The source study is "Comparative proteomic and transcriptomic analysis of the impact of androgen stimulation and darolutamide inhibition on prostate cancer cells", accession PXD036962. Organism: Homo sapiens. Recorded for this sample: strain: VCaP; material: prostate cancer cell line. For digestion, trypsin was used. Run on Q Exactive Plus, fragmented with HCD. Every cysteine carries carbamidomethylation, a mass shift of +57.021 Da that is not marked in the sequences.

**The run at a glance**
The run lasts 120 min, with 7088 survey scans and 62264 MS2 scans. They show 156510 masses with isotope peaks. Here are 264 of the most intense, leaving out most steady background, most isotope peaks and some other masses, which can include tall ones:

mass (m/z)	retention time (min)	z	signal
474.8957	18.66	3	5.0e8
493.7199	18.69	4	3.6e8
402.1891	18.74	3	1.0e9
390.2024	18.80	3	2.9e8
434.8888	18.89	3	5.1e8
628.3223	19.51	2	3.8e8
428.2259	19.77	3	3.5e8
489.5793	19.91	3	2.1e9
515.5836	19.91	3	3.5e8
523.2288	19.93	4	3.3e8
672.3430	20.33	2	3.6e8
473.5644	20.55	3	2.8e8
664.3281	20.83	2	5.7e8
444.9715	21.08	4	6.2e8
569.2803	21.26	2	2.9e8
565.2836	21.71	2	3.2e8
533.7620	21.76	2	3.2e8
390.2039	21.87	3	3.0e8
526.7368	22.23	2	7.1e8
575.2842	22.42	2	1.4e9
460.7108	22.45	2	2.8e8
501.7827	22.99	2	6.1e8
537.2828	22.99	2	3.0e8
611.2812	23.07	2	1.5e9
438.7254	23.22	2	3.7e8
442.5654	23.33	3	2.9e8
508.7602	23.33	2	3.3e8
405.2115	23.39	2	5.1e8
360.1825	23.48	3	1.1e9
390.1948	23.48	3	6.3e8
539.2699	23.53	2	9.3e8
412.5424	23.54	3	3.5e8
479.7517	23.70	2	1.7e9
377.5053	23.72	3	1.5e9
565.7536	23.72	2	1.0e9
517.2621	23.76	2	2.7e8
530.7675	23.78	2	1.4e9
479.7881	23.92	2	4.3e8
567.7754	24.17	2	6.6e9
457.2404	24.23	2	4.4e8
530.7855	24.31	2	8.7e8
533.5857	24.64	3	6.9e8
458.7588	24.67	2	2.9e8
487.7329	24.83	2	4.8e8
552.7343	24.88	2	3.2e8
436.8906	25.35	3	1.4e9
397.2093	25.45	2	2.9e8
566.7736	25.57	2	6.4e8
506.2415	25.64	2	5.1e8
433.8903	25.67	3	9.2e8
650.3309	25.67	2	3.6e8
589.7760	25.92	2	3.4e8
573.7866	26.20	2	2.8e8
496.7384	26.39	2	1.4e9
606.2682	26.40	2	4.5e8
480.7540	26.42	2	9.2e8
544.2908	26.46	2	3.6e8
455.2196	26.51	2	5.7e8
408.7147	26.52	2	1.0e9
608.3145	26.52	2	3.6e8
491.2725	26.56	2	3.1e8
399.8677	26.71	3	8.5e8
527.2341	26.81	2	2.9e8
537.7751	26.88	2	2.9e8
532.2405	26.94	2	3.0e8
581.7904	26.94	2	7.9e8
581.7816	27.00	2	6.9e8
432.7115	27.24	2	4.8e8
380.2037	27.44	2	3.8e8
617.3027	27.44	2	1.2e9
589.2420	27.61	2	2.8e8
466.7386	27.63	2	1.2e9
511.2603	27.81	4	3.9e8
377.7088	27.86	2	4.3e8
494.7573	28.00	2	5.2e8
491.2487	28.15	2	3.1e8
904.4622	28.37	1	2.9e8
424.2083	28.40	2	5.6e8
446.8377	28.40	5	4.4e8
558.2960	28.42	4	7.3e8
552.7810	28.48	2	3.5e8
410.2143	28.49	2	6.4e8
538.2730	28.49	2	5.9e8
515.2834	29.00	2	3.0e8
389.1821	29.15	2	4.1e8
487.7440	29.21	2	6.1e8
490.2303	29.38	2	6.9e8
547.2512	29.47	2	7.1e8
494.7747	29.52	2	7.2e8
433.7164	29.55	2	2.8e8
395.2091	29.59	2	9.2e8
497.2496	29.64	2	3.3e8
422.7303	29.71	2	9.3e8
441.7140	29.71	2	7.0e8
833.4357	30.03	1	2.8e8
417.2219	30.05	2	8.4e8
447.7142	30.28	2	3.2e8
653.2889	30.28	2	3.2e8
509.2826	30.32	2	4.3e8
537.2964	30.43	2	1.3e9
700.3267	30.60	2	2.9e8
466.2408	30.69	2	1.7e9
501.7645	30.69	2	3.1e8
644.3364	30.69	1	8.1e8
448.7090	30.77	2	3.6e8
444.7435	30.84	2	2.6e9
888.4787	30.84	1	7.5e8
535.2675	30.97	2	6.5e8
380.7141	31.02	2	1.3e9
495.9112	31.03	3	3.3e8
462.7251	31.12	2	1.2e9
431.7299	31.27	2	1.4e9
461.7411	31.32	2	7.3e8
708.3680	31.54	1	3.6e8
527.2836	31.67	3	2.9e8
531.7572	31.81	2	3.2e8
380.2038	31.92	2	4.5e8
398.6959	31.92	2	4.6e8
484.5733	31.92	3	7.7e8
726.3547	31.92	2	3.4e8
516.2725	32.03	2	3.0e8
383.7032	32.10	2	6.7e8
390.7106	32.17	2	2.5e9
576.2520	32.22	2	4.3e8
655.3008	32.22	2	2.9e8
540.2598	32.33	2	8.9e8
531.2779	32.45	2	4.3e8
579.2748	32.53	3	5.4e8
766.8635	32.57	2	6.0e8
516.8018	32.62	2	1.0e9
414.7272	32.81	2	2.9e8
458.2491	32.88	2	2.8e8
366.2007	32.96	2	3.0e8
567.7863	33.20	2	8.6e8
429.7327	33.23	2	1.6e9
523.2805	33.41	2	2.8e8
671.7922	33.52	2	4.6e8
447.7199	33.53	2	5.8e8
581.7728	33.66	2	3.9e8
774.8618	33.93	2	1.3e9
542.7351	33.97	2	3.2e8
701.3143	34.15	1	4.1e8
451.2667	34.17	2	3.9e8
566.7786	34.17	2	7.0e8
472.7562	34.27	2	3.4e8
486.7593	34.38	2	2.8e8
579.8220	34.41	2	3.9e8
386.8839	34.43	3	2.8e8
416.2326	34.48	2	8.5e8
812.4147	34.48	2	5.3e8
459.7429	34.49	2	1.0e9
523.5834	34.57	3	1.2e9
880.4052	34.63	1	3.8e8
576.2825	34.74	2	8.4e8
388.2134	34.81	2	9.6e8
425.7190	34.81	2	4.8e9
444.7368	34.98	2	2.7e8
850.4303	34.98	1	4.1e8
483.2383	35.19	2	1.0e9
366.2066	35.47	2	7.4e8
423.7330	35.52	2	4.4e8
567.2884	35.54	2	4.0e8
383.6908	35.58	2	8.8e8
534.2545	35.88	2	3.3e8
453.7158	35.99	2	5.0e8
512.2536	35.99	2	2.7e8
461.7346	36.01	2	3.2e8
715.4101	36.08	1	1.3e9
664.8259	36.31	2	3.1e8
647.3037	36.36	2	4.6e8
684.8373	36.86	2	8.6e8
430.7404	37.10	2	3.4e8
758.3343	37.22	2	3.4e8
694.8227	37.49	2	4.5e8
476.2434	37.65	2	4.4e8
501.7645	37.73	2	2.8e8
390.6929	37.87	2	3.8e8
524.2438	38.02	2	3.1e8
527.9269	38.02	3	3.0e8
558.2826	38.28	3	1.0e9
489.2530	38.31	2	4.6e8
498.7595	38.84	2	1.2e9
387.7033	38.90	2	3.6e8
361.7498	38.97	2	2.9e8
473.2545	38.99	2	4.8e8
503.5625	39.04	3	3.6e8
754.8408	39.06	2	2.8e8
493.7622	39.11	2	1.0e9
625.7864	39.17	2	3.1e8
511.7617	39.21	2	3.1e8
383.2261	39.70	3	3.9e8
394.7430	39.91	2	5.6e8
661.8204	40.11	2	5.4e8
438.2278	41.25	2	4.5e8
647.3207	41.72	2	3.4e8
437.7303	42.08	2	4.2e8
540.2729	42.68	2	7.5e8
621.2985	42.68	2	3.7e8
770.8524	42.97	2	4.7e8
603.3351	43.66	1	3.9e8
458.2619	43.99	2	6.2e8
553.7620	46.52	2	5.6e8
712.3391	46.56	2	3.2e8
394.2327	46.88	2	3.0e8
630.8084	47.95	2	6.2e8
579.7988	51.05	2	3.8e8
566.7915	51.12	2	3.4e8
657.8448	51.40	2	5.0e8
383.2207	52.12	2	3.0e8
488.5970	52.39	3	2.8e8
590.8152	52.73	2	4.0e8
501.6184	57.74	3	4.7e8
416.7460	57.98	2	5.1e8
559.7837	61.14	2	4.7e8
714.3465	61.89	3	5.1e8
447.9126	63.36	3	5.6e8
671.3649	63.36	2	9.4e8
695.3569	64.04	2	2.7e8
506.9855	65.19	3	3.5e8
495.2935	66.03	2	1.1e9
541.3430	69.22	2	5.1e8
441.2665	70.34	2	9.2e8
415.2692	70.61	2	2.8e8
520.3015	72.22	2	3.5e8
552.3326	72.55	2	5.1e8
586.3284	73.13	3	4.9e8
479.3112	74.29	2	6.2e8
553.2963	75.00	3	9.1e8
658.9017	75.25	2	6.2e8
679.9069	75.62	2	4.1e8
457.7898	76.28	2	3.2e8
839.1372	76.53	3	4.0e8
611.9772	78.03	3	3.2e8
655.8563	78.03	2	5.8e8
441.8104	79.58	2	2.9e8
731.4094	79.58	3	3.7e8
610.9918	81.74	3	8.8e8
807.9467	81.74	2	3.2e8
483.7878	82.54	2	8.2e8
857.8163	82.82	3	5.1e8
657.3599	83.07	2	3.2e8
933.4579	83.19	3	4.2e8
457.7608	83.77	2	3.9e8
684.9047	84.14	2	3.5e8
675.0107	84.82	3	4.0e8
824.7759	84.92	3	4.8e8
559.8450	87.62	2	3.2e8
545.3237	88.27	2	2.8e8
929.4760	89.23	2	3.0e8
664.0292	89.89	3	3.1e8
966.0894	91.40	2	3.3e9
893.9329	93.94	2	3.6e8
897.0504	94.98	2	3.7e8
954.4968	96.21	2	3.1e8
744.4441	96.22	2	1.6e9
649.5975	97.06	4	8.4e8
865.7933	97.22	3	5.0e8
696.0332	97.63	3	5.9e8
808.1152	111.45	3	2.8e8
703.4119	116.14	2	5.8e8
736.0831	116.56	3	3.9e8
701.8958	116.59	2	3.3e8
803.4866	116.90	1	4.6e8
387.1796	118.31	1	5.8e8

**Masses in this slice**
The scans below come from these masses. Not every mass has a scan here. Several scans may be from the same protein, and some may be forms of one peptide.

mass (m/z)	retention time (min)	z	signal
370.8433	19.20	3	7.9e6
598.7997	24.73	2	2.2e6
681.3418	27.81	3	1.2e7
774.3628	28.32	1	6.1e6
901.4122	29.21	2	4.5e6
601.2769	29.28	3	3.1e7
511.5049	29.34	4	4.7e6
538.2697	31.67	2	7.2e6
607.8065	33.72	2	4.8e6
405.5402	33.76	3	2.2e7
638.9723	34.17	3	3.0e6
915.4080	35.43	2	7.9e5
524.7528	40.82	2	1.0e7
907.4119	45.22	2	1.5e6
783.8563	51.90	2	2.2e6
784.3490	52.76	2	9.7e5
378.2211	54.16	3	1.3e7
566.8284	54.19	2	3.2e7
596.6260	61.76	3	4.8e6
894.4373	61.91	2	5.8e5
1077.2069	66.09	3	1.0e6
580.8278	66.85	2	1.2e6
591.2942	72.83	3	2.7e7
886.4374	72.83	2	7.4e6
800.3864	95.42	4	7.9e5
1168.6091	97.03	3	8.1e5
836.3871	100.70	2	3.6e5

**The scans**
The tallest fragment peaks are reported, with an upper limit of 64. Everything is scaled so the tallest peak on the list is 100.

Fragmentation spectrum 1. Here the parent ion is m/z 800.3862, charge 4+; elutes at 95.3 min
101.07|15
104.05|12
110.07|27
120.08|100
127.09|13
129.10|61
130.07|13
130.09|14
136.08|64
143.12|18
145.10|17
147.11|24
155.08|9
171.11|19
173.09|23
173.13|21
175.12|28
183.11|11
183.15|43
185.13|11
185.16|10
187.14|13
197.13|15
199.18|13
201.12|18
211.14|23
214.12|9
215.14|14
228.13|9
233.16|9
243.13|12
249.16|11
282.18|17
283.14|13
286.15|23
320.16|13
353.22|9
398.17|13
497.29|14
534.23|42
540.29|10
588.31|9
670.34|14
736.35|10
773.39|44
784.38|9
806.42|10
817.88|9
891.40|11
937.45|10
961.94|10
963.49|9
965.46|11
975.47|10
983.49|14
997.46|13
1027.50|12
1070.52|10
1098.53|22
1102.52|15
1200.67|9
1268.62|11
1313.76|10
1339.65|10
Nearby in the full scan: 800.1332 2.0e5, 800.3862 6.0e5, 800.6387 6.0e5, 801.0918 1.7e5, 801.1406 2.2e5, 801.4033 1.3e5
Ions assigned: no assignments
Proposed peptide: none found

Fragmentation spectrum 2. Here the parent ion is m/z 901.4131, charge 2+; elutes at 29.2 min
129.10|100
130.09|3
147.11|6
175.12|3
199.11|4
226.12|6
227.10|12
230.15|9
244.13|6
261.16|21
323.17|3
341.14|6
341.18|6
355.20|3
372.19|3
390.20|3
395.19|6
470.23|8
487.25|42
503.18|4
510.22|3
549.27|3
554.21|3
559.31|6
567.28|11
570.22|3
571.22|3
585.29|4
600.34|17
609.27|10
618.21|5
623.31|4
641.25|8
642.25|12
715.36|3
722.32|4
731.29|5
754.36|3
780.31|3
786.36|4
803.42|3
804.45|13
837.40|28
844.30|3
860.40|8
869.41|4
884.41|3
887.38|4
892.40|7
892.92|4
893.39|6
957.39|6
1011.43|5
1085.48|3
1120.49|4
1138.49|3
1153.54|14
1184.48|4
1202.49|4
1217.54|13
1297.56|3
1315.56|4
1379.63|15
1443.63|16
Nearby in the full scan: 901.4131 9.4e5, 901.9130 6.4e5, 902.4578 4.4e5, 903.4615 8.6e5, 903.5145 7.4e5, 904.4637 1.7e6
Ions assigned:
- y1-H2O, 129.10
- y1-NH3, 130.09
- y1, 147.11
- y2-NH3, 244.13
- y2, 261.16
- PEN internal, 341.14
- b3-H2O, 341.18
- KPE internal, 355.20
- y3-H2O, 372.19
- y3, 390.20
- y4-NH3, 470.23
- y4, 487.25
- EPM(+15.99)E internal, 503.18
- b5-H2O, 567.28
- b5, 585.29
- y5, 600.34
- y10^2, 609.27
- PM(+15.99)EED internal, 618.21
- y6, 715.36
- y12^2, 722.32
- PM(+15.99)EEDL internal, 731.29
- y13^2, 786.36
- precursor-CH4SO^2, 869.41
- precursor-H2O^2, 892.40
- y9, 1120.49
- b10-CH4SO, 1138.49
- y10-CH4SO, 1153.54
- b10-H2O, 1184.48
- b10, 1202.49
- y10, 1217.54
- b11-H2O, 1297.56
- b11, 1315.56
- y12-CH4SO, 1379.63
- y12, 1443.63
Proposed peptide: ETKPEPM(+15.99)EEDLPENK (0.99)
From: Stress-induced-phosphoprotein 1 (STIP1, P31948)

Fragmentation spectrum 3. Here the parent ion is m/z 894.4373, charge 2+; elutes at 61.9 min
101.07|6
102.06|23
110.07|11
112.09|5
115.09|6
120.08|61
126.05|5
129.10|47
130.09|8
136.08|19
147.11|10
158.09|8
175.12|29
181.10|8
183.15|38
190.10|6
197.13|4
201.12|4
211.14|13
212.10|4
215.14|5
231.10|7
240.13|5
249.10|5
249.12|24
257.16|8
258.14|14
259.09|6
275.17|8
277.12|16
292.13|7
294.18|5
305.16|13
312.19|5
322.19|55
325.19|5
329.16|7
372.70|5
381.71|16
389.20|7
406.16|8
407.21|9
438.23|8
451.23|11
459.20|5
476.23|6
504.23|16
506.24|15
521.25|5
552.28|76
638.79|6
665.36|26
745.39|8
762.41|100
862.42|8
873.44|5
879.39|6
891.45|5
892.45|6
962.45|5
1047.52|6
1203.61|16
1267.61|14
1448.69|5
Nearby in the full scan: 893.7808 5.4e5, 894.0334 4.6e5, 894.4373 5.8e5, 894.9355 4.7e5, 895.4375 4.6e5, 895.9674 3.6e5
Ions assigned:
- Imm-Q, 101.07
- Imm-F, 120.08
- y1-H2O, 129.10
- y1-NH3, 130.09
- Imm-Y, 136.08
- y1, 147.11
- y2-H2O, 257.16
- y2-NH3, 258.14
- y2, 275.17
- PNL internal, 325.19
- b3-H2O, 389.20
- b3, 407.21
- y3, 438.23
- b4-NH3, 504.23
- b4, 521.25
- y5, 665.36
- y6-NH3, 745.39
- y6, 762.41
- b8-CH4SO, 962.45
- y10-CH4SO, 1203.61
- y10, 1267.61
Proposed peptide: KFMNPFNM(+15.99)PNLYQK (0.99)
From: Stress-induced-phosphoprotein 1 (STIP1, P31948)

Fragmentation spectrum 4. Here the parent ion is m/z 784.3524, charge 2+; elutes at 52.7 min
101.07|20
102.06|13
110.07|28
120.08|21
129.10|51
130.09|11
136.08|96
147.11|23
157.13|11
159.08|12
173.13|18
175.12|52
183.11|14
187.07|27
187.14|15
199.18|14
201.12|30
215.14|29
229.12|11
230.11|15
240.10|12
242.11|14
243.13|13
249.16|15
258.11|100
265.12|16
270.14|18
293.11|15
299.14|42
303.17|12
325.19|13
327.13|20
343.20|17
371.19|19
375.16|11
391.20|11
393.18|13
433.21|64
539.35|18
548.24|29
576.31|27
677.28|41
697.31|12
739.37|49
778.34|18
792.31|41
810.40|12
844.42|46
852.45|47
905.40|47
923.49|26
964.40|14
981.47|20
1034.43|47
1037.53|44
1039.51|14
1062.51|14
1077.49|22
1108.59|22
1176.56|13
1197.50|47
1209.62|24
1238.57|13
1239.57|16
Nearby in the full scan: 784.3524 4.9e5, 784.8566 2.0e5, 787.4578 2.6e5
Ions assigned:
- Imm-E, 102.06
- Imm-Y, 136.08
- a2, 159.08
- y1, 175.12
- b2, 187.07
- a3, 230.11
- b3-H2O, 240.10
- b3, 258.11
- a4, 343.20
- b4, 371.19
- y4, 433.21
- y5, 548.24
- y6, 677.28
- y7, 792.31
- y8, 905.40
- y9, 1034.43
- y10, 1197.50
Proposed peptide: ADALYELDEN(+0.98)GNSR (0.99)
From: GPI ethanolamine phosphate transferase 1 (PIGN, O95427)

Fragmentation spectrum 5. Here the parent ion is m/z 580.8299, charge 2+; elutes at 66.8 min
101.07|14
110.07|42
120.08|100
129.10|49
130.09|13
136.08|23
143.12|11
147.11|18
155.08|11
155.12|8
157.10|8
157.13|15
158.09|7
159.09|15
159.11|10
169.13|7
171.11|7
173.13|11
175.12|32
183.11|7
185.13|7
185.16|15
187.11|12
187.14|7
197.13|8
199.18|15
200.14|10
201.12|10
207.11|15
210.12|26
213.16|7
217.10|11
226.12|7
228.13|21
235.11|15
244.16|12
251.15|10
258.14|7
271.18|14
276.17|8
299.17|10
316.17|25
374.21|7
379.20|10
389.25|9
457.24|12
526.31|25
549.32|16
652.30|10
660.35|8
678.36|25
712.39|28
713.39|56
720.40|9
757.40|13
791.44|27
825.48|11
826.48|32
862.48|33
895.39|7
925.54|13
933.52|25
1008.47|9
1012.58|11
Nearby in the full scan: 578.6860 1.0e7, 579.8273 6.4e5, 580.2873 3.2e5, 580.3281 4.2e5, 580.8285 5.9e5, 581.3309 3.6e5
Ions assigned:
- Imm-F, 120.08
- a1, 129.10
- b1, 157.10
- y1-NH3, 158.09
- y1, 175.12
- a2, 200.14
- b2-H2O, 210.12
- b2, 228.13
- a3, 271.18
- b3, 299.17
- y4, 549.32
- y5-H2O, 660.35
- y5, 678.36
- y6, 791.44
- y7, 862.48
- y8, 933.52
Proposed peptide: (+27.99)-KAAALEFLNR (0.50); K(+27.99)AAALEFLNR (0.10)
From: Stress-induced-phosphoprotein 1 (STIP1, P31948), if the peptide is right

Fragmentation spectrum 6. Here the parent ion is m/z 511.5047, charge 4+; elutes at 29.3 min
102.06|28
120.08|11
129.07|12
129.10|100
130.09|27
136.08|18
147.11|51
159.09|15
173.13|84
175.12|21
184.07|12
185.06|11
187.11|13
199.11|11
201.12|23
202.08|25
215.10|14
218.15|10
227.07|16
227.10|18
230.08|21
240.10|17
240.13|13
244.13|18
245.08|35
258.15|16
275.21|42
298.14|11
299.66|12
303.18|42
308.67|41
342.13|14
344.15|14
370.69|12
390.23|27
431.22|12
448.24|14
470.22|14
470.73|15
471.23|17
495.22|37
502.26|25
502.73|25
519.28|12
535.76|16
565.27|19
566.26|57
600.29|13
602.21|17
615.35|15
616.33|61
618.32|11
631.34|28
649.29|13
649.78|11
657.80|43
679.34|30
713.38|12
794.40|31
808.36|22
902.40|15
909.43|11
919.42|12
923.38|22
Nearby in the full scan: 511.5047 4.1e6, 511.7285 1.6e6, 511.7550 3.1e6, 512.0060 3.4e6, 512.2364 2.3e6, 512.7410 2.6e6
Ions assigned:
- Imm-E, 102.06
- y1-H2O, 129.10
- y1-NH3, 130.09
- y1, 147.11
- y3-NH3^2, 187.11
- b2-H2O, 240.13
- b2, 258.15
- y2, 275.21
- y5-H2O^2, 299.66
- y5^2, 308.67
- PEN(+0.98) internal, 342.13
- y3, 390.23
- PEN(+0.98)K internal, 470.22
- y4, 519.28
- b9^2, 535.76
- b10^2, 600.29
- PMEED internal, 602.21
- y5, 616.33
- b11-NH3^2, 649.29
- b11^2, 657.80
- b6, 713.38
Proposed peptide: KETKPEPMEEDLPEN(+0.98)KK (0.95)
From: Stress-induced-phosphoprotein 1 (STIP1, P31948)

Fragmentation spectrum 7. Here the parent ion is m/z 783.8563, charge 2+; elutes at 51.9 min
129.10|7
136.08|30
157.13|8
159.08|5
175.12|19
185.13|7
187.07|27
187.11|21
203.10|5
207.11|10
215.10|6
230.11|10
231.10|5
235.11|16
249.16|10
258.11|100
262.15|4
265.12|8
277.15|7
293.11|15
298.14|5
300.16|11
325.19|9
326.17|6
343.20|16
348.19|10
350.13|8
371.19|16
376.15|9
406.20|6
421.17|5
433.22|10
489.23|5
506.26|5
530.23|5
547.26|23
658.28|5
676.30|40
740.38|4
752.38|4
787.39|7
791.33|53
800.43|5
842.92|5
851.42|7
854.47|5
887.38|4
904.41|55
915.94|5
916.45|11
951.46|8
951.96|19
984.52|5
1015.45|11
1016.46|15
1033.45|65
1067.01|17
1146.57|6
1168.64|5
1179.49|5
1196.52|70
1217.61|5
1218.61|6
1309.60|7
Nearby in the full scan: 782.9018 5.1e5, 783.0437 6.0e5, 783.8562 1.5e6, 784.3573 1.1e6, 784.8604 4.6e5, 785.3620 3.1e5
Relative to scan 4, this peptide measures about 0.99 Da lighter. The peaks in common include that scan's b2, b3, b4, y1 and y4. Moved by the same mass: that scan's y5 to 547.26, y6 to 676.30, y7 to 791.33, y8 to 904.41, y9 to 1033.45.
Ions assigned:
- Imm-Y, 136.08
- AL-CO internal, 157.13
- a2, 159.08
- y1, 175.12
- AL internal, 185.13
- b2, 187.07
- a3, 230.11
- LY-CO internal, 249.16
- b3, 258.11
- y2, 262.15
- YE-CO internal, 265.12
- LY internal, 277.15
- YE internal, 293.11
- DAL internal, 300.16
- a4, 343.20
- ALY internal, 348.19
- b4, 371.19
- LYE internal, 406.20
- y4, 433.22
- y5-NH3, 530.23
- y5, 547.26
- y6, 676.30
- y7, 791.33
- y8-NH3, 887.38
- y8, 904.41
- y9-H2O, 1015.45
- y9, 1033.45
- y10-NH3, 1179.49
- y10, 1196.52
- y11, 1309.60
Proposed peptide: ADALYELDENGNSR (0.99)
From: GPI ethanolamine phosphate transferase 1 (PIGN, O95427)

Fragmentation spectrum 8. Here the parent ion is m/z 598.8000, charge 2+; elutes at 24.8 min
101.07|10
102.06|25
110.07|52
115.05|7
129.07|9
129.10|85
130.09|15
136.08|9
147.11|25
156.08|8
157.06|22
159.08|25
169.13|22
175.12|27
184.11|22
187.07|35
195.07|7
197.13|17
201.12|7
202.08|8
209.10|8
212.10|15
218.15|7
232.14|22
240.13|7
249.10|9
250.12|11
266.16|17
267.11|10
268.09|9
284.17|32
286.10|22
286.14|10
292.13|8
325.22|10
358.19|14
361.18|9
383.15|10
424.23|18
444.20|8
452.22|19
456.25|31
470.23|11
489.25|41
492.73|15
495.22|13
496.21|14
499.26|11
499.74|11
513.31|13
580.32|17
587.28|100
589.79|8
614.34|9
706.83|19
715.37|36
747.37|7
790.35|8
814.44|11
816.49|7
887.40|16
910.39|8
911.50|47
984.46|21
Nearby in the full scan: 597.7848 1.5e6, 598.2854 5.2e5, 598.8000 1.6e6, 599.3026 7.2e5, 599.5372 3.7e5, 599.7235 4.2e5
Ions assigned:
- Imm-Q, 101.07
- Imm-E, 102.06
- a1, 129.07
- b1, 157.06
- y1, 175.12
- y2, 232.14
- b2-H2O, 268.09
- b2, 286.10
- PVK internal, 325.22
- y6^2, 358.19
- y3, 361.18
- b3, 383.15
- y8^2, 456.25
- y5, 587.28
- precursor-H2O^2, 589.79
- y6, 715.37
- y7, 814.44
- y8, 911.50
Proposed peptide: (+27.99)-QEPVKPEEGR (0.90)
From: Transforming protein RhoA (RHOA, P61586)

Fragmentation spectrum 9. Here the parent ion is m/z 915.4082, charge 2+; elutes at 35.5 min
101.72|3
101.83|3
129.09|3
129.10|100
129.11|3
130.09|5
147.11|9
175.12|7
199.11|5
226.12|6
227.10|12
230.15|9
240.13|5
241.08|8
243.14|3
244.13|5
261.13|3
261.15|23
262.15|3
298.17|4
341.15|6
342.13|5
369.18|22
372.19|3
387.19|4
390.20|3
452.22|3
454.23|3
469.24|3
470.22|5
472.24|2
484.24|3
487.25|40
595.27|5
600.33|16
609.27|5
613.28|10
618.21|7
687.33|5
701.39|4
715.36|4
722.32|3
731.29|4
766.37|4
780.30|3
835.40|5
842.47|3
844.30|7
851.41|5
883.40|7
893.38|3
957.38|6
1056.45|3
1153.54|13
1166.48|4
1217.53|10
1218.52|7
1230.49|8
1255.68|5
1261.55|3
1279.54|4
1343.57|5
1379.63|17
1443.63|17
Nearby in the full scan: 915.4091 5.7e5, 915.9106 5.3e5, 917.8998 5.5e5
Relative to scan 2, the neutral mass is about 27.99 Da heavier. The peaks in common include that scan's y3, y4, y5, y6, y10, y10^2, y12 and y12^2. Shifted by that mass: scan 2's b5 to 613.28, b10 to 1230.49, b11 to 1343.57.
Ions assigned:
- y1-H2O, 129.10
- y1-NH3, 130.09
- y1, 147.11
- PE-CO internal, 199.11
- PE internal, 227.10
- TK internal, 230.15
- b2-H2O, 241.08
- y2-H2O, 243.14
- y2-NH3, 244.13
- y2, 261.15
- PEN internal, 341.15
- b3-H2O, 369.18
- y3-H2O, 372.19
- b3, 387.19
- y3, 390.20
- LPEN internal, 454.23
- y4-H2O, 469.24
- y4-NH3, 470.22
- b4, 484.24
- y4, 487.25
- b5-H2O, 595.27
- y5, 600.33
- y10^2, 609.27
- b5, 613.28
- PM(+15.99)EED internal, 618.21
- y6, 715.36
- y12^2, 722.32
- PM(+15.99)EEDL internal, 731.29
- precursor-CH4SO^2, 883.40
- y10-CH4SO, 1153.54
- b10-CH4SO, 1166.48
- y10, 1217.53
- b10, 1230.49
- b11, 1343.57
- y12-CH4SO, 1379.63
- y12, 1443.63
Proposed peptide: (+27.99)-ETKPEPM(+15.99)EEDLPENK (0.85)
From: Stress-induced-phosphoprotein 1 (STIP1, P31948)

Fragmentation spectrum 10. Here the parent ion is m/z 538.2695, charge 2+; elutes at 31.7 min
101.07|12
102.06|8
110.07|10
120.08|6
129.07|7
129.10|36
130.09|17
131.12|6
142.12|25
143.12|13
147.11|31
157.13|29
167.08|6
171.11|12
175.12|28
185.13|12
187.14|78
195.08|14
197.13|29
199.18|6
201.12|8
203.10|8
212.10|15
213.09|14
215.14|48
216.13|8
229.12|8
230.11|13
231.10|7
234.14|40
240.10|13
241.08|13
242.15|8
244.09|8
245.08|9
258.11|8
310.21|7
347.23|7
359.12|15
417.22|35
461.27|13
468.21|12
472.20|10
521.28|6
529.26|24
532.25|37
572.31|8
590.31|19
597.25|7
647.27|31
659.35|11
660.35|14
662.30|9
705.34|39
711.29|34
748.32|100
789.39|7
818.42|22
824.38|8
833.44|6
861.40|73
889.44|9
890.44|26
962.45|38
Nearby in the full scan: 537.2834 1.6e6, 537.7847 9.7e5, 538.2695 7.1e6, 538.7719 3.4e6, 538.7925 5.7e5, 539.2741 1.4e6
Ions assigned:
- a1, 101.07
- Imm-E, 102.06
- y1-H2O, 129.10
- y1-NH3, 130.09
- y1, 147.11
- y2-H2O, 216.13
- a2, 230.11
- y2, 234.14
- b2-H2O, 240.10
- b2-NH3, 241.08
- b2, 258.11
- y3, 347.23
- DEN internal, 359.12
- y4, 461.27
- b4-H2O, 468.21
- precursor-H2O^2, 529.26
- y5-H2O, 572.31
- y5, 590.31
- b5-H2O, 597.25
- y6, 705.34
- b6-H2O, 711.29
- y7, 818.42
- b7-H2O, 824.38
Proposed peptide: QELDENISK (0.99)
From: Probable helicase senataxin (SETX, Q7Z333)

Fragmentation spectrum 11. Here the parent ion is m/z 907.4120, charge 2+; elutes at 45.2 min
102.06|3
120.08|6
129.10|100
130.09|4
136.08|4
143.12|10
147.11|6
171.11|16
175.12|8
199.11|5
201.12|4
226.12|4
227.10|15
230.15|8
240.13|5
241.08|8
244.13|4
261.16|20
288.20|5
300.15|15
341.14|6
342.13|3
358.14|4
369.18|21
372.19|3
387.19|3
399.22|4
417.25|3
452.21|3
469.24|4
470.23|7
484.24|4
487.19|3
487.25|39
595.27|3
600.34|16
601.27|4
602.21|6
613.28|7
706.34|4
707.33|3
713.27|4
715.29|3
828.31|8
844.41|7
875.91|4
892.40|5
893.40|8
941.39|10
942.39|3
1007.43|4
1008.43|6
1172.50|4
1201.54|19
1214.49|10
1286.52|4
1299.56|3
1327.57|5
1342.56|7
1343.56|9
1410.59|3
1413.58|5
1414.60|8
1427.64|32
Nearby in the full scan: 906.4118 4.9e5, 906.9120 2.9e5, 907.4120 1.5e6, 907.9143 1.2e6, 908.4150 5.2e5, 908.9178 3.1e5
Relative to scan 9, the neutral mass is about 15.99 Da lighter. Shared peaks include scan 9's b3, b4, b5, y1, y2, y4 and y5. Moved by the same mass: scan 9's b10 to 1214.49, b11 to 1327.57, y10 to 1201.54, y12 to 1427.64.
Ions assigned:
- Imm-E, 102.06
- y1-H2O, 129.10
- y1-NH3, 130.09
- y1, 147.11
- b2-H2O, 241.08
- y2-NH3, 244.13
- y2, 261.16
- PEN internal, 341.14
- EPM internal, 358.14
- b3-H2O, 369.18
- y3-H2O, 372.19
- b3, 387.19
- y4-H2O, 469.24
- y4-NH3, 470.23
- b4, 484.24
- EPME internal, 487.19
- y4, 487.25
- b5-H2O, 595.27
- y5, 600.34
- PMEED internal, 602.21
- b5, 613.28
- y7, 844.41
- y10, 1201.54
- b10, 1214.49
- b11, 1327.57
- y12, 1427.64
Proposed peptide: (+27.99)-ETKPEPMEEDLPENK (0.85)
From: Stress-induced-phosphoprotein 1 (STIP1, P31948)

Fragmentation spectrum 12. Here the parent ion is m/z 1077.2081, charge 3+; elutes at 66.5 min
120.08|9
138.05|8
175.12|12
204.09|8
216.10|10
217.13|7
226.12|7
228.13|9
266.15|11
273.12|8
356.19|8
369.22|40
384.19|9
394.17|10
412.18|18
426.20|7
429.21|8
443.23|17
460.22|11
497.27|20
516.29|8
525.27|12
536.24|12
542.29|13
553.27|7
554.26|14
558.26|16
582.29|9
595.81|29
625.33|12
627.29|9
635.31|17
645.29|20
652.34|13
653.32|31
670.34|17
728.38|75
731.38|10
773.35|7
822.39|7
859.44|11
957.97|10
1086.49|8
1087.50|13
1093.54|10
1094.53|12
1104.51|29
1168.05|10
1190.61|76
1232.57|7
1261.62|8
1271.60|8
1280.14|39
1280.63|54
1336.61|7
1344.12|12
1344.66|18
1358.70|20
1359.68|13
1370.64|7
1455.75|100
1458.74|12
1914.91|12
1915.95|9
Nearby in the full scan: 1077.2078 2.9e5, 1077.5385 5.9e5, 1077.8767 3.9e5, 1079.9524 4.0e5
Ions assigned:
- Imm-F, 120.08
- y1, 175.12
- TN internal, 216.10
- QP internal, 226.12
- NL internal, 228.13
- PPA internal, 266.15
- GTN internal, 273.12
- NLGA internal, 356.19
- y3, 369.22
- b5-NH3, 412.18
- b5, 429.21
- TFPP internal, 443.23
- PFSQ internal, 460.22
- y4, 516.29
- b6-NH3, 525.27
- b6, 542.29
- b7-NH3, 582.29
- y10^2, 595.81
- b8-H2O, 652.34
- b8-NH3, 653.32
- b8, 670.34
- y13^2, 728.38
- y6, 731.38
- y7, 859.44
- y17^2, 957.97
- y9, 1093.54
- y20^2, 1094.53
- y21^2, 1168.05
- y10, 1190.61
- y11, 1261.62
- y24-H2O^2, 1271.60
- y24^2, 1280.63
- y26^2, 1344.66
- y12, 1358.70
- y13, 1455.75
Proposed peptide: VGGTNLGAPGAFGQ(+0.98)SPFSQPPAPPHQNTFPPR (0.45); VGGTNLGAPGAFGQSPFSQ(+0.98)PPAPPHQNTFPPR (0.35); VGGTNLGAPGAFGQSPFSQPPAPPHQNTFPPR as its M+1 isotope (0.05)
From: Far upstream element-binding protein 3 (FUBP3, Q96I24)

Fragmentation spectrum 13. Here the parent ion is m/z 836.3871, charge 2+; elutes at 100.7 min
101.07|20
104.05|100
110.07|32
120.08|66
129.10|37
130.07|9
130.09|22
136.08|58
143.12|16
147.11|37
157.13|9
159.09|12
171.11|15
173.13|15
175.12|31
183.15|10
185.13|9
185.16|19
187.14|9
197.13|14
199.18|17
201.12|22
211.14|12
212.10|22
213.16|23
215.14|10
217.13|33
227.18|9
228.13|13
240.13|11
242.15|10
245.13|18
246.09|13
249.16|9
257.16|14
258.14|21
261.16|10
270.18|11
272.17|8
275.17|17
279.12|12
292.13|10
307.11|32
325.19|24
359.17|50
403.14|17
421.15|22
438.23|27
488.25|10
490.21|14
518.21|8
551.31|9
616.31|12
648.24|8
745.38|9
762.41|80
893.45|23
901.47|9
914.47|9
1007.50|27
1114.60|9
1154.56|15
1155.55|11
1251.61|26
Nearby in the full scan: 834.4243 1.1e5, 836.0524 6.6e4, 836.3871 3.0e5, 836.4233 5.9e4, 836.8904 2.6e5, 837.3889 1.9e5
Compared with scan 3, this peptide measures about 116.10 Da lighter. The peaks in common include scan 3's y1, y2, y3 and y6.
Ions assigned:
- Imm-Q, 101.07
- Imm-M, 104.05
- Imm-F, 120.08
- y1-H2O, 129.10
- y1-NH3, 130.09
- Imm-Y, 136.08
- y1, 147.11
- NP internal, 212.10
- PF-CO internal, 217.13
- NL internal, 228.13
- PF internal, 245.13
- MN internal, 246.09
- y2-H2O, 257.16
- y2-NH3, 258.14
- y2, 275.17
- a2, 279.12
- YQ internal, 292.13
- b2, 307.11
- PNL internal, 325.19
- NPF internal, 359.17
- b3-H2O, 403.14
- b3, 421.15
- y3, 438.23
- PNLY internal, 488.25
- a4, 490.21
- b4, 518.21
- y4, 551.31
- PNLYQ internal, 616.31
- b5-NH3, 648.24
- y6-NH3, 745.38
- y6, 762.41
- y7, 893.45
- y8, 1007.50
- y9, 1154.56
- y10, 1251.61
Proposed peptide: (+27.99)-FMNPFNMPNLYQK (0.85)
From: Stress-induced-phosphoprotein 1 (STIP1, P31948)

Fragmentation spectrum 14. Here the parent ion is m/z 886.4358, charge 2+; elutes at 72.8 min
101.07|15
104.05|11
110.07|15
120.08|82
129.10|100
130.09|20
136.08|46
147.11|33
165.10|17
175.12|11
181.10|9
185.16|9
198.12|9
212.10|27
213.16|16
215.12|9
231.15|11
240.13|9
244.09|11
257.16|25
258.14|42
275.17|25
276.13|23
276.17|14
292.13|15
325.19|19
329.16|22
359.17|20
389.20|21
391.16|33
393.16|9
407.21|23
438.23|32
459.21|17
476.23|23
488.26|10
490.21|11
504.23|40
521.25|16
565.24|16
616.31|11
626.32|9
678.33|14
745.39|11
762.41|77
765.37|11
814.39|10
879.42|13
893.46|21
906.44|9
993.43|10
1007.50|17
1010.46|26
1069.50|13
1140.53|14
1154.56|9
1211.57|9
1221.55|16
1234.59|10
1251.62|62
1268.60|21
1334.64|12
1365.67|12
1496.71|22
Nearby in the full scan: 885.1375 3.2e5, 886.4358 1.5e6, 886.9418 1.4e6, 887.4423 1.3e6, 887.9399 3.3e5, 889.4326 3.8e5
Against scan 3, the neutral mass is about 16.00 Da lighter. Shared peaks include scan 3's b3, b4, y1, y2, y3 and y6. Shifted by that mass: that scan's y10 to 1251.62.
Ions assigned:
- Imm-Q, 101.07
- Imm-M, 104.05
- Imm-F, 120.08
- y1-H2O, 129.10
- y1-NH3, 130.09
- Imm-Y, 136.08
- y1, 147.11
- NP internal, 212.10
- y2-H2O, 257.16
- y2-NH3, 258.14
- y2, 275.17
- b2, 276.17
- YQ internal, 292.13
- PNL internal, 325.19
- NPF internal, 359.17
- b3-H2O, 389.20
- FMN internal, 393.16
- b3, 407.21
- y3, 438.23
- b4-NH3, 504.23
- b4, 521.25
- PNLYQ internal, 616.31
- y10^2, 626.32
- y6-NH3, 745.39
- y6, 762.41
- b6, 765.37
- b7, 879.42
- y7, 893.46
- b8-NH3, 993.43
- y8, 1007.50
- b8, 1010.46
- y9, 1154.56
- b10, 1221.55
- y10-NH3, 1234.59
- y10, 1251.62
- b11, 1334.64
- y11, 1365.67
- y12, 1496.71
Proposed peptide: KFMNPFNMPNLYQK (0.99)
From: Stress-induced-phosphoprotein 1 (STIP1, P31948)

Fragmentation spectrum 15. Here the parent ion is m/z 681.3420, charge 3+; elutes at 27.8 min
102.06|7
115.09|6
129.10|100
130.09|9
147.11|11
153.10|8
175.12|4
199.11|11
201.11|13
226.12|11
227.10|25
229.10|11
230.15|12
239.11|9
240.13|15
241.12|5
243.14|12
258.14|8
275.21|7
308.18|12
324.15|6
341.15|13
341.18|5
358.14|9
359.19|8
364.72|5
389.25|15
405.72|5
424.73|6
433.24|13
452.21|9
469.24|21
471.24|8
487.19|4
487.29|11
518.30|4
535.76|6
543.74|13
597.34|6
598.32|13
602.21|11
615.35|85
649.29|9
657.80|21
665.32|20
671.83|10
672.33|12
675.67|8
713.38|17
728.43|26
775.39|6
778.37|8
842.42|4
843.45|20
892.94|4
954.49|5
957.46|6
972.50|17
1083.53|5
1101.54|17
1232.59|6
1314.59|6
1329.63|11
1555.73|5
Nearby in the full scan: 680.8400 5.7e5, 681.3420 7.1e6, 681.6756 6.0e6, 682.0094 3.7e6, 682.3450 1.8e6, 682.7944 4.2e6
Relative to scan 6, the neutral mass is about 0.99 Da lighter. Recurring here: scan 6's b2, b6, b9^2, b11^2, y1 and y2. Moved by the same mass, divided by the ion's charge: that scan's y3 to 389.25, y5 to 615.35, y5^2 to 308.18.
Ions assigned:
- Imm-E, 102.06
- y1-H2O, 129.10
- y1-NH3, 130.09
- y1, 147.11
- PE-CO internal, 199.11
- PM-CO internal, 201.11
- PE internal, 227.10
- PM internal, 229.10
- a2, 230.15
- b2-H2O, 240.13
- b2-NH3, 241.12
- NK internal, 243.14
- b2, 258.14
- y2, 275.21
- y5^2, 308.18
- PEP internal, 324.15
- PEN internal, 341.15
- b3-H2O, 341.18
- EPM internal, 358.14
- b3, 359.19
- y6^2, 364.72
- y3, 389.25
- b7^2, 405.72
- PENK internal, 469.24
- b8^2, 471.24
- EPME internal, 487.19
- b4, 487.29
- b9^2, 535.76
- y5-H2O, 597.34
- y5-NH3, 598.32
- PMEED internal, 602.21
- y5, 615.35
- b11-NH3^2, 649.29
- b11^2, 657.80
- y11^2, 665.32
- precursor-NH3^3, 675.67
- b6, 713.38
- y6, 728.43
- y13^2, 778.37
- y14^2, 842.42
- y7, 843.45
- y15^2, 892.94
- y8-H2O, 954.49
- y16^2, 957.46
- y8, 972.50
- y9-H2O, 1083.53
- y9, 1101.54
- y10, 1232.59
- b11, 1314.59
- y11, 1329.63
- y13, 1555.73
Proposed peptide: KETKPEPMEEDLPENKK (0.99)
From: Stress-induced-phosphoprotein 1 (STIP1, P31948)

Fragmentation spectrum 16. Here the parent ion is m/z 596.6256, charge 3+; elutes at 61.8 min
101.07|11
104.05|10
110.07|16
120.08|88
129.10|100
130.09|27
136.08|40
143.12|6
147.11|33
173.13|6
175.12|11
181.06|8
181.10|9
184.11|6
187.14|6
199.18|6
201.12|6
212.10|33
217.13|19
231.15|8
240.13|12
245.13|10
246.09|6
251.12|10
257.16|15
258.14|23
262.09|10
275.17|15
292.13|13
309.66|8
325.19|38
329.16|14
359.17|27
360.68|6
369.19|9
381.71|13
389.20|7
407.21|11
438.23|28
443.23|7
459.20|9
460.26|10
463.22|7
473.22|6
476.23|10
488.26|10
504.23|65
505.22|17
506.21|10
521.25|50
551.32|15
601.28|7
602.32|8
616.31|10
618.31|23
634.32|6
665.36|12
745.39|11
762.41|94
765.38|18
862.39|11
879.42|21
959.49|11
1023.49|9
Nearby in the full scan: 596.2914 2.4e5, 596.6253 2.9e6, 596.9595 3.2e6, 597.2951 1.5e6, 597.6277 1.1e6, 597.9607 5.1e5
Same neutral mass as scan 3, at another charge and at about the same time. The peaks in common include that scan's b3, b4, y1, y2, y3, y5 and y6.
Ions assigned:
- Imm-Q, 101.07
- Imm-M, 104.05
- Imm-F, 120.08
- y1-H2O, 129.10
- y1-NH3, 130.09
- Imm-Y, 136.08
- y1, 147.11
- NP-CO internal, 184.11
- NP internal, 212.10
- PF-CO internal, 217.13
- PF internal, 245.13
- MN internal, 246.09
- y2-H2O, 257.16
- y2-NH3, 258.14
- NM(+15.99) internal, 262.09
- y2, 275.17
- YQ internal, 292.13
- b5^2, 309.66
- PNL internal, 325.19
- NPF internal, 359.17
- y6^2, 381.71
- b3-H2O, 389.20
- b3, 407.21
- y3, 438.23
- b4-NH3, 504.23
- PFNM(+15.99) internal, 506.21
- b4, 521.25
- y4, 551.32
- b5-NH3, 601.28
- PNLYQ internal, 616.31
- b5, 618.31
- y5, 665.36
- y6-NH3, 745.39
- y6, 762.41
- b6, 765.38
- b7-NH3, 862.39
- b7, 879.42
- y8-CH4SO, 959.49
- y8, 1023.49
Proposed peptide: KFMNPFNM(+15.99)PNLYQK (0.99)
From: Stress-induced-phosphoprotein 1 (STIP1, P31948)

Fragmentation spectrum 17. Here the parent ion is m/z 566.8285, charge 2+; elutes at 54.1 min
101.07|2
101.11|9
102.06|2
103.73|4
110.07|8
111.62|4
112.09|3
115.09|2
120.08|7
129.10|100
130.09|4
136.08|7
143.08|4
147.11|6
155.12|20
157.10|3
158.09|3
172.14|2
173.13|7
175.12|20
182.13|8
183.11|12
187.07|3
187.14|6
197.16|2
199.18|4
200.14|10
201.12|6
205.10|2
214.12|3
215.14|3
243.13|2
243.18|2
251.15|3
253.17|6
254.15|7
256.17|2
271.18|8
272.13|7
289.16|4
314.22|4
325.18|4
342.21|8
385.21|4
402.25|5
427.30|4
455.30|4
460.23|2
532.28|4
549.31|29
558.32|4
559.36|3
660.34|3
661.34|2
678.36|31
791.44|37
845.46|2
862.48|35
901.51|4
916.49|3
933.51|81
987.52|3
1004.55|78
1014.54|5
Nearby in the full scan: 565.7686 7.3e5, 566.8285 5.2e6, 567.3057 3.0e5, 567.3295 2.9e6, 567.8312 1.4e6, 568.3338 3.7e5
Ions assigned:
- a1, 101.11
- Imm-E, 102.06
- Imm-R-NH3, 112.09
- AA-CO internal, 115.09
- Imm-F, 120.08
- AA internal, 143.08
- y1-NH3, 158.09
- a2, 172.14
- y1, 175.12
- b2-H2O, 182.13
- b2-NH3, 183.11
- b2, 200.14
- AAA internal, 214.12
- LE-CO internal, 215.14
- LE internal, 243.13
- a3, 243.18
- b3-H2O, 253.17
- b3-NH3, 254.15
- AAL internal, 256.17
- b3, 271.18
- y2-NH3, 272.13
- y2, 289.16
- a4, 314.22
- b4-NH3, 325.18
- b4, 342.21
- y3, 402.25
- a5, 427.30
- b5, 455.30
- y4-NH3, 532.28
- y4, 549.31
- precursor-NH3^2, 558.32
- y5-H2O, 660.34
- y5, 678.36
- y6, 791.44
- y7, 862.48
- y8-NH3, 916.49
- y8, 933.51
- y9-NH3, 987.52
- y9, 1004.55
Proposed peptide: KAAALEFLNR (0.99)
From: Stress-induced-phosphoprotein 1 (STIP1, P31948)

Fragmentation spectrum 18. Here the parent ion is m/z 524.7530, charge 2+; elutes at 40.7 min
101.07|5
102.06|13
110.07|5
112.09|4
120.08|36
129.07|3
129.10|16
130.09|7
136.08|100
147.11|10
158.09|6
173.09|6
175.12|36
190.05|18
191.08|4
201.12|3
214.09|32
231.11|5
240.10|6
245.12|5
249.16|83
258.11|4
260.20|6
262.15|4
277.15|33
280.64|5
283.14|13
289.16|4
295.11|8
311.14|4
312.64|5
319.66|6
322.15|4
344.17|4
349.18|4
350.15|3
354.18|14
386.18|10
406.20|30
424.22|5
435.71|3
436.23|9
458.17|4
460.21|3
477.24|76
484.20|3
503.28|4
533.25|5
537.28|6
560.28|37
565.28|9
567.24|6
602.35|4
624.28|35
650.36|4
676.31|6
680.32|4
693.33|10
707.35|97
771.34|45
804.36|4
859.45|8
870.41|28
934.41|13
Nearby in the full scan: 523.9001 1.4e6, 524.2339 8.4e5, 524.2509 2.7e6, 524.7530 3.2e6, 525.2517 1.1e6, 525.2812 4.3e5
Ions assigned:
- AG-CO internal, 101.07
- Imm-R-NH3, 112.09
- Imm-F, 120.08
- AG internal, 129.07
- Imm-Y, 136.08
- y1-NH3, 158.09
- y1, 175.12
- y2-NH3, 245.12
- a2, 249.16
- y2, 262.15
- b2, 277.15
- y6-CH4SO^2, 280.64
- YF-CO internal, 283.14
- FM(+15.99) internal, 295.11
- YF internal, 311.14
- y6^2, 312.64
- y3, 349.18
- y7-CH4SO^2, 354.18
- y7^2, 386.18
- y4, 406.20
- b3, 424.22
- YFM(+15.99) internal, 458.17
- y5-NH3, 460.21
- y5, 477.24
- y6-CH4SO, 560.28
- y6, 624.28
- y7-CH4SO, 707.35
- y7, 771.34
- y8-CH4SO, 870.41
- y8, 934.41
Proposed peptide: IYFM(+15.99)AGSSR as its M+1 isotope (0.90)
From: Endoplasmin (HSP90B1, P14625)

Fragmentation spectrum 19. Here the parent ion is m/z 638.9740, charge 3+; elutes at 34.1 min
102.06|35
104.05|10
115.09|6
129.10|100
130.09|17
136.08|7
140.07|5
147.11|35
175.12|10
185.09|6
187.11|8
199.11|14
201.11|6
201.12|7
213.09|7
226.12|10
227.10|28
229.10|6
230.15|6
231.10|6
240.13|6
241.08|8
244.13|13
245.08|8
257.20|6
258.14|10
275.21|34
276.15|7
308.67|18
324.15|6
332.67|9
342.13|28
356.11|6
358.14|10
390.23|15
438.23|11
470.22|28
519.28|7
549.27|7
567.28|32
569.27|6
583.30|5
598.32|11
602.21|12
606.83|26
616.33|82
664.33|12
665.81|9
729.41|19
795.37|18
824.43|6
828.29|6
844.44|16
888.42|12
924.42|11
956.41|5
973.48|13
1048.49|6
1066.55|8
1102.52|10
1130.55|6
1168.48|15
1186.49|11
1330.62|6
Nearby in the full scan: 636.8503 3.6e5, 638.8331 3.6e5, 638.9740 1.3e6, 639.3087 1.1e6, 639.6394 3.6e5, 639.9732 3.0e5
Against scan 6, this peptide measures about 128.09 Da lighter. Recurring here: that scan's y1, y2, y3, y4, y5 and y5^2.
Ions assigned:
- a1, 102.06
- Imm-M, 104.05
- y1-H2O, 129.10
- y1-NH3, 130.09
- y1, 147.11
- y3-NH3^2, 187.11
- PE-CO internal, 199.11
- PM-CO internal, 201.11
- b2-H2O, 213.09
- PE internal, 227.10
- PM internal, 229.10
- TK internal, 230.15
- b2, 231.10
- N(+0.98)K internal, 244.13
- ED internal, 245.08
- y2-H2O, 257.20
- y2, 275.21
- y5^2, 308.67
- PEP internal, 324.15
- b6-H2O^2, 332.67
- PEN(+0.98) internal, 342.13
- EPM internal, 358.14
- y3, 390.23
- b4-H2O, 438.23
- PEN(+0.98)K internal, 470.22
- y4, 519.28
- b5-H2O, 567.28
- y5-H2O, 598.32
- PMEED internal, 602.21
- y5, 616.33
- b6-H2O, 664.33
- y11^2, 665.81
- y6, 729.41
- b7-H2O, 795.37
- y7, 844.44
- b8-H2O, 924.42
- y8, 973.48
- y9, 1102.52
- b10-H2O, 1168.48
- b10, 1186.49
- y11, 1330.62
Proposed peptide: ETKPEPMEEDLPEN(+0.98)KK (0.99)
From: Stress-induced-phosphoprotein 1 (STIP1, P31948)

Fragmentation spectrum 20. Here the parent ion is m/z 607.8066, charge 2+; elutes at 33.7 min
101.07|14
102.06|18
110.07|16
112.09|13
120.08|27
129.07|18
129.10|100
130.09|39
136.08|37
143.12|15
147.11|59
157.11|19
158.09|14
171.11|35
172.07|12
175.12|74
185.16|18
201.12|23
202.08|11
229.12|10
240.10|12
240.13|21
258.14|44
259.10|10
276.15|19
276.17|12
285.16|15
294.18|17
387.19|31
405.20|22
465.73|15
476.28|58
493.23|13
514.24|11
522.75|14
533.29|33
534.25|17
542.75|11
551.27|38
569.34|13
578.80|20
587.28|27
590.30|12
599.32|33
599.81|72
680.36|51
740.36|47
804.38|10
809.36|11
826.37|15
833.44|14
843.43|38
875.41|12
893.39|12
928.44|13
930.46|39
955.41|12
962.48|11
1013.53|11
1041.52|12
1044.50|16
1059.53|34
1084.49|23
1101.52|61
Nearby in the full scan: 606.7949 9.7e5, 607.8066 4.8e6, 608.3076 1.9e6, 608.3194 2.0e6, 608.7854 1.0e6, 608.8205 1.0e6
Ions assigned:
- Imm-E, 102.06
- Imm-F, 120.08
- y1-H2O, 129.10
- y1-NH3, 130.09
- Imm-Y, 136.08
- a2, 143.12
- y1, 147.11
- b2, 171.11
- GN internal, 172.07
- NS internal, 202.08
- y2-H2O, 258.14
- GNS internal, 259.10
- y2, 276.15
- FK internal, 276.17
- b3, 285.16
- y3-H2O, 387.19
- y3, 405.20
- y7^2, 465.73
- y8-NH3^2, 514.24
- y8^2, 522.75
- y4, 533.29
- y9-NH3^2, 542.75
- y9^2, 551.27
- y5, 680.36
- y6, 843.43
- y7, 930.46
- y8, 1044.50
- y9-NH3, 1084.49
- y9, 1101.52
Proposed peptide: IGNSYFKEEK (0.99)
From: Stress-induced-phosphoprotein 1 (STIP1, P31948)

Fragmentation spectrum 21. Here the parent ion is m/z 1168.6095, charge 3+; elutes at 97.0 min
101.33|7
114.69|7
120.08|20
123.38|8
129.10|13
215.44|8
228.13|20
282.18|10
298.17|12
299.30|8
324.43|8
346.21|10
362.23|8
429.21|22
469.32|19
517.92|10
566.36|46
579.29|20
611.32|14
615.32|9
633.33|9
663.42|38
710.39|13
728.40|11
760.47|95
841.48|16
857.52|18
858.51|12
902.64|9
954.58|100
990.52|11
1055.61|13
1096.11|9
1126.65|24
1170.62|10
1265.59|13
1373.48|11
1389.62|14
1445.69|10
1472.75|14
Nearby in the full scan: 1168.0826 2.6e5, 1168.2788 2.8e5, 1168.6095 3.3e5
Ions assigned:
- y1-H2O, 129.10
- b4-H2O, 429.21
- y4, 469.32
- y5, 566.36
- y6, 663.42
- b7-H2O, 728.40
- y7, 760.47
- b8-H2O, 841.48
- y8, 857.52
- y9, 954.58
- y10, 1055.61
- y11, 1126.65
Proposed peptide: IMTTLSVLLGVDLGSMDEEEEIATPPPPPPPKK as its M+2 isotope (0.90)
From: Stress-induced-phosphoprotein 1 (STIP1, P31948)

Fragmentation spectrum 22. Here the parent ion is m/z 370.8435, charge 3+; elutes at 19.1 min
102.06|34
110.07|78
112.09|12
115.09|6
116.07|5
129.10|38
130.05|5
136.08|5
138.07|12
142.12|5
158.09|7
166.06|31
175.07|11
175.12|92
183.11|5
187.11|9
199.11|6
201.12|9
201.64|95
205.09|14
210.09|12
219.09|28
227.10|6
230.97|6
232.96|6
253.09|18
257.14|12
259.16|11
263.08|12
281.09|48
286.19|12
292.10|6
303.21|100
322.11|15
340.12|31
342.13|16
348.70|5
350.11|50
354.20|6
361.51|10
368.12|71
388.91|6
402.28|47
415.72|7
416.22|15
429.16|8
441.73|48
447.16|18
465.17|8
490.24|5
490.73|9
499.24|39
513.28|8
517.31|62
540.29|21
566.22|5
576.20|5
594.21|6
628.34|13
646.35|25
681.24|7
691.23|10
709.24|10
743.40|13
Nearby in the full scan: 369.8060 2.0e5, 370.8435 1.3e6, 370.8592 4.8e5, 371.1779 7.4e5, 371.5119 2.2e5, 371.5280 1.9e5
Ions assigned:
- Imm-E, 102.06
- Imm-H, 110.07
- Imm-R-NH3, 112.09
- a1, 138.07
- y1-NH3, 158.09
- b1, 166.06
- y1, 175.12
- PE-CO internal, 199.11
- y3^2, 201.64
- PE internal, 227.10
- a2, 253.09
- y4^2, 259.16
- b2-H2O, 263.08
- b2, 281.09
- y2-NH3, 286.19
- y2, 303.21
- a3, 340.12
- PED internal, 342.13
- b3-H2O, 350.11
- b3, 368.12
- y3, 402.28
- y7^2, 415.72
- b4-H2O, 447.16
- b4, 465.17
- y4, 517.31
- a5, 566.22
- b5-H2O, 576.20
- b5, 594.21
- y5-H2O, 628.34
- y5, 646.35
- a6, 681.24
- b6-H2O, 691.23
- b6, 709.24
- y6, 743.40
Proposed peptide: (+27.99)-HDSPEDVKR (0.90)
From: Stress-induced-phosphoprotein 1 (STIP1, P31948)

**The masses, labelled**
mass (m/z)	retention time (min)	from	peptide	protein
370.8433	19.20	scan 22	(+27.99)-HDSPEDVKR	STIP1
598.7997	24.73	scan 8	(+27.99)-QEPVKPEEGR	RHOA
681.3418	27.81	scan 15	KETKPEPMEEDLPENKK	STIP1
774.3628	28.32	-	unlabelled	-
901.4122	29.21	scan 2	ETKPEPM(+15.99)EEDLPENK	STIP1
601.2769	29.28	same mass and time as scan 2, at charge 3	ETKPEPM(+15.99)EEDLPENK	STIP1
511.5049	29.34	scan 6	KETKPEPMEEDLPEN(+0.98)KK	STIP1
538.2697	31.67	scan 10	QELDENISK	SETX
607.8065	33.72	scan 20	IGNSYFKEEK	STIP1
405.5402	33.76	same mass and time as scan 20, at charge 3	IGNSYFKEEK	STIP1
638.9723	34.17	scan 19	ETKPEPMEEDLPEN(+0.98)KK	STIP1
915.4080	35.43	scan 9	(+27.99)-ETKPEPM(+15.99)EEDLPENK	STIP1
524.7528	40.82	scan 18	IYFM(+15.99)AGSSR as its M+1 isotope	HSP90B1
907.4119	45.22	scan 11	(+27.99)-ETKPEPMEEDLPENK	STIP1
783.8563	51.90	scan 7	ADALYELDENGNSR	PIGN
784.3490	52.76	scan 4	ADALYELDEN(+0.98)GNSR	PIGN
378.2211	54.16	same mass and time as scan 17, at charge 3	KAAALEFLNR	STIP1
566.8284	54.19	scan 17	KAAALEFLNR	STIP1
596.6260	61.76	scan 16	KFMNPFNM(+15.99)PNLYQK	STIP1
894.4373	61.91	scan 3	KFMNPFNM(+15.99)PNLYQK	STIP1
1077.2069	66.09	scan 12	VGGTNLGAPGAFGQ(+0.98)SPFSQPPAPPHQNTFPPR (modification uncertain)	FUBP3
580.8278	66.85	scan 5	(+27.99)-KAAALEFLNR (only a guess)	STIP1, if the peptide is right
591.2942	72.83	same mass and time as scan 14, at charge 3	KFMNPFNMPNLYQK	STIP1
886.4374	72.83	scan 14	KFMNPFNMPNLYQK	STIP1
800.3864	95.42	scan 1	unlabelled	-
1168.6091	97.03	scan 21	IMTTLSVLLGVDLGSMDEEEEIATPPPPPPPKK as its M+2 isotope	STIP1
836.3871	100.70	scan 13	(+27.99)-FMNPFNMPNLYQK	STIP1

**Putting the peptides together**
- Scans 2, 3, 6, 9, 11, 13, 14, 15, 16, 17, 19, 20, 21 and 22: 9 peptides of Stress-induced-phosphoprotein 1 (STIP1, P31948). These scans cover residues 78-87, 123-136, 175-223, 306-315 and 479-487 of its 543 residues. Scan 5 may belong here too.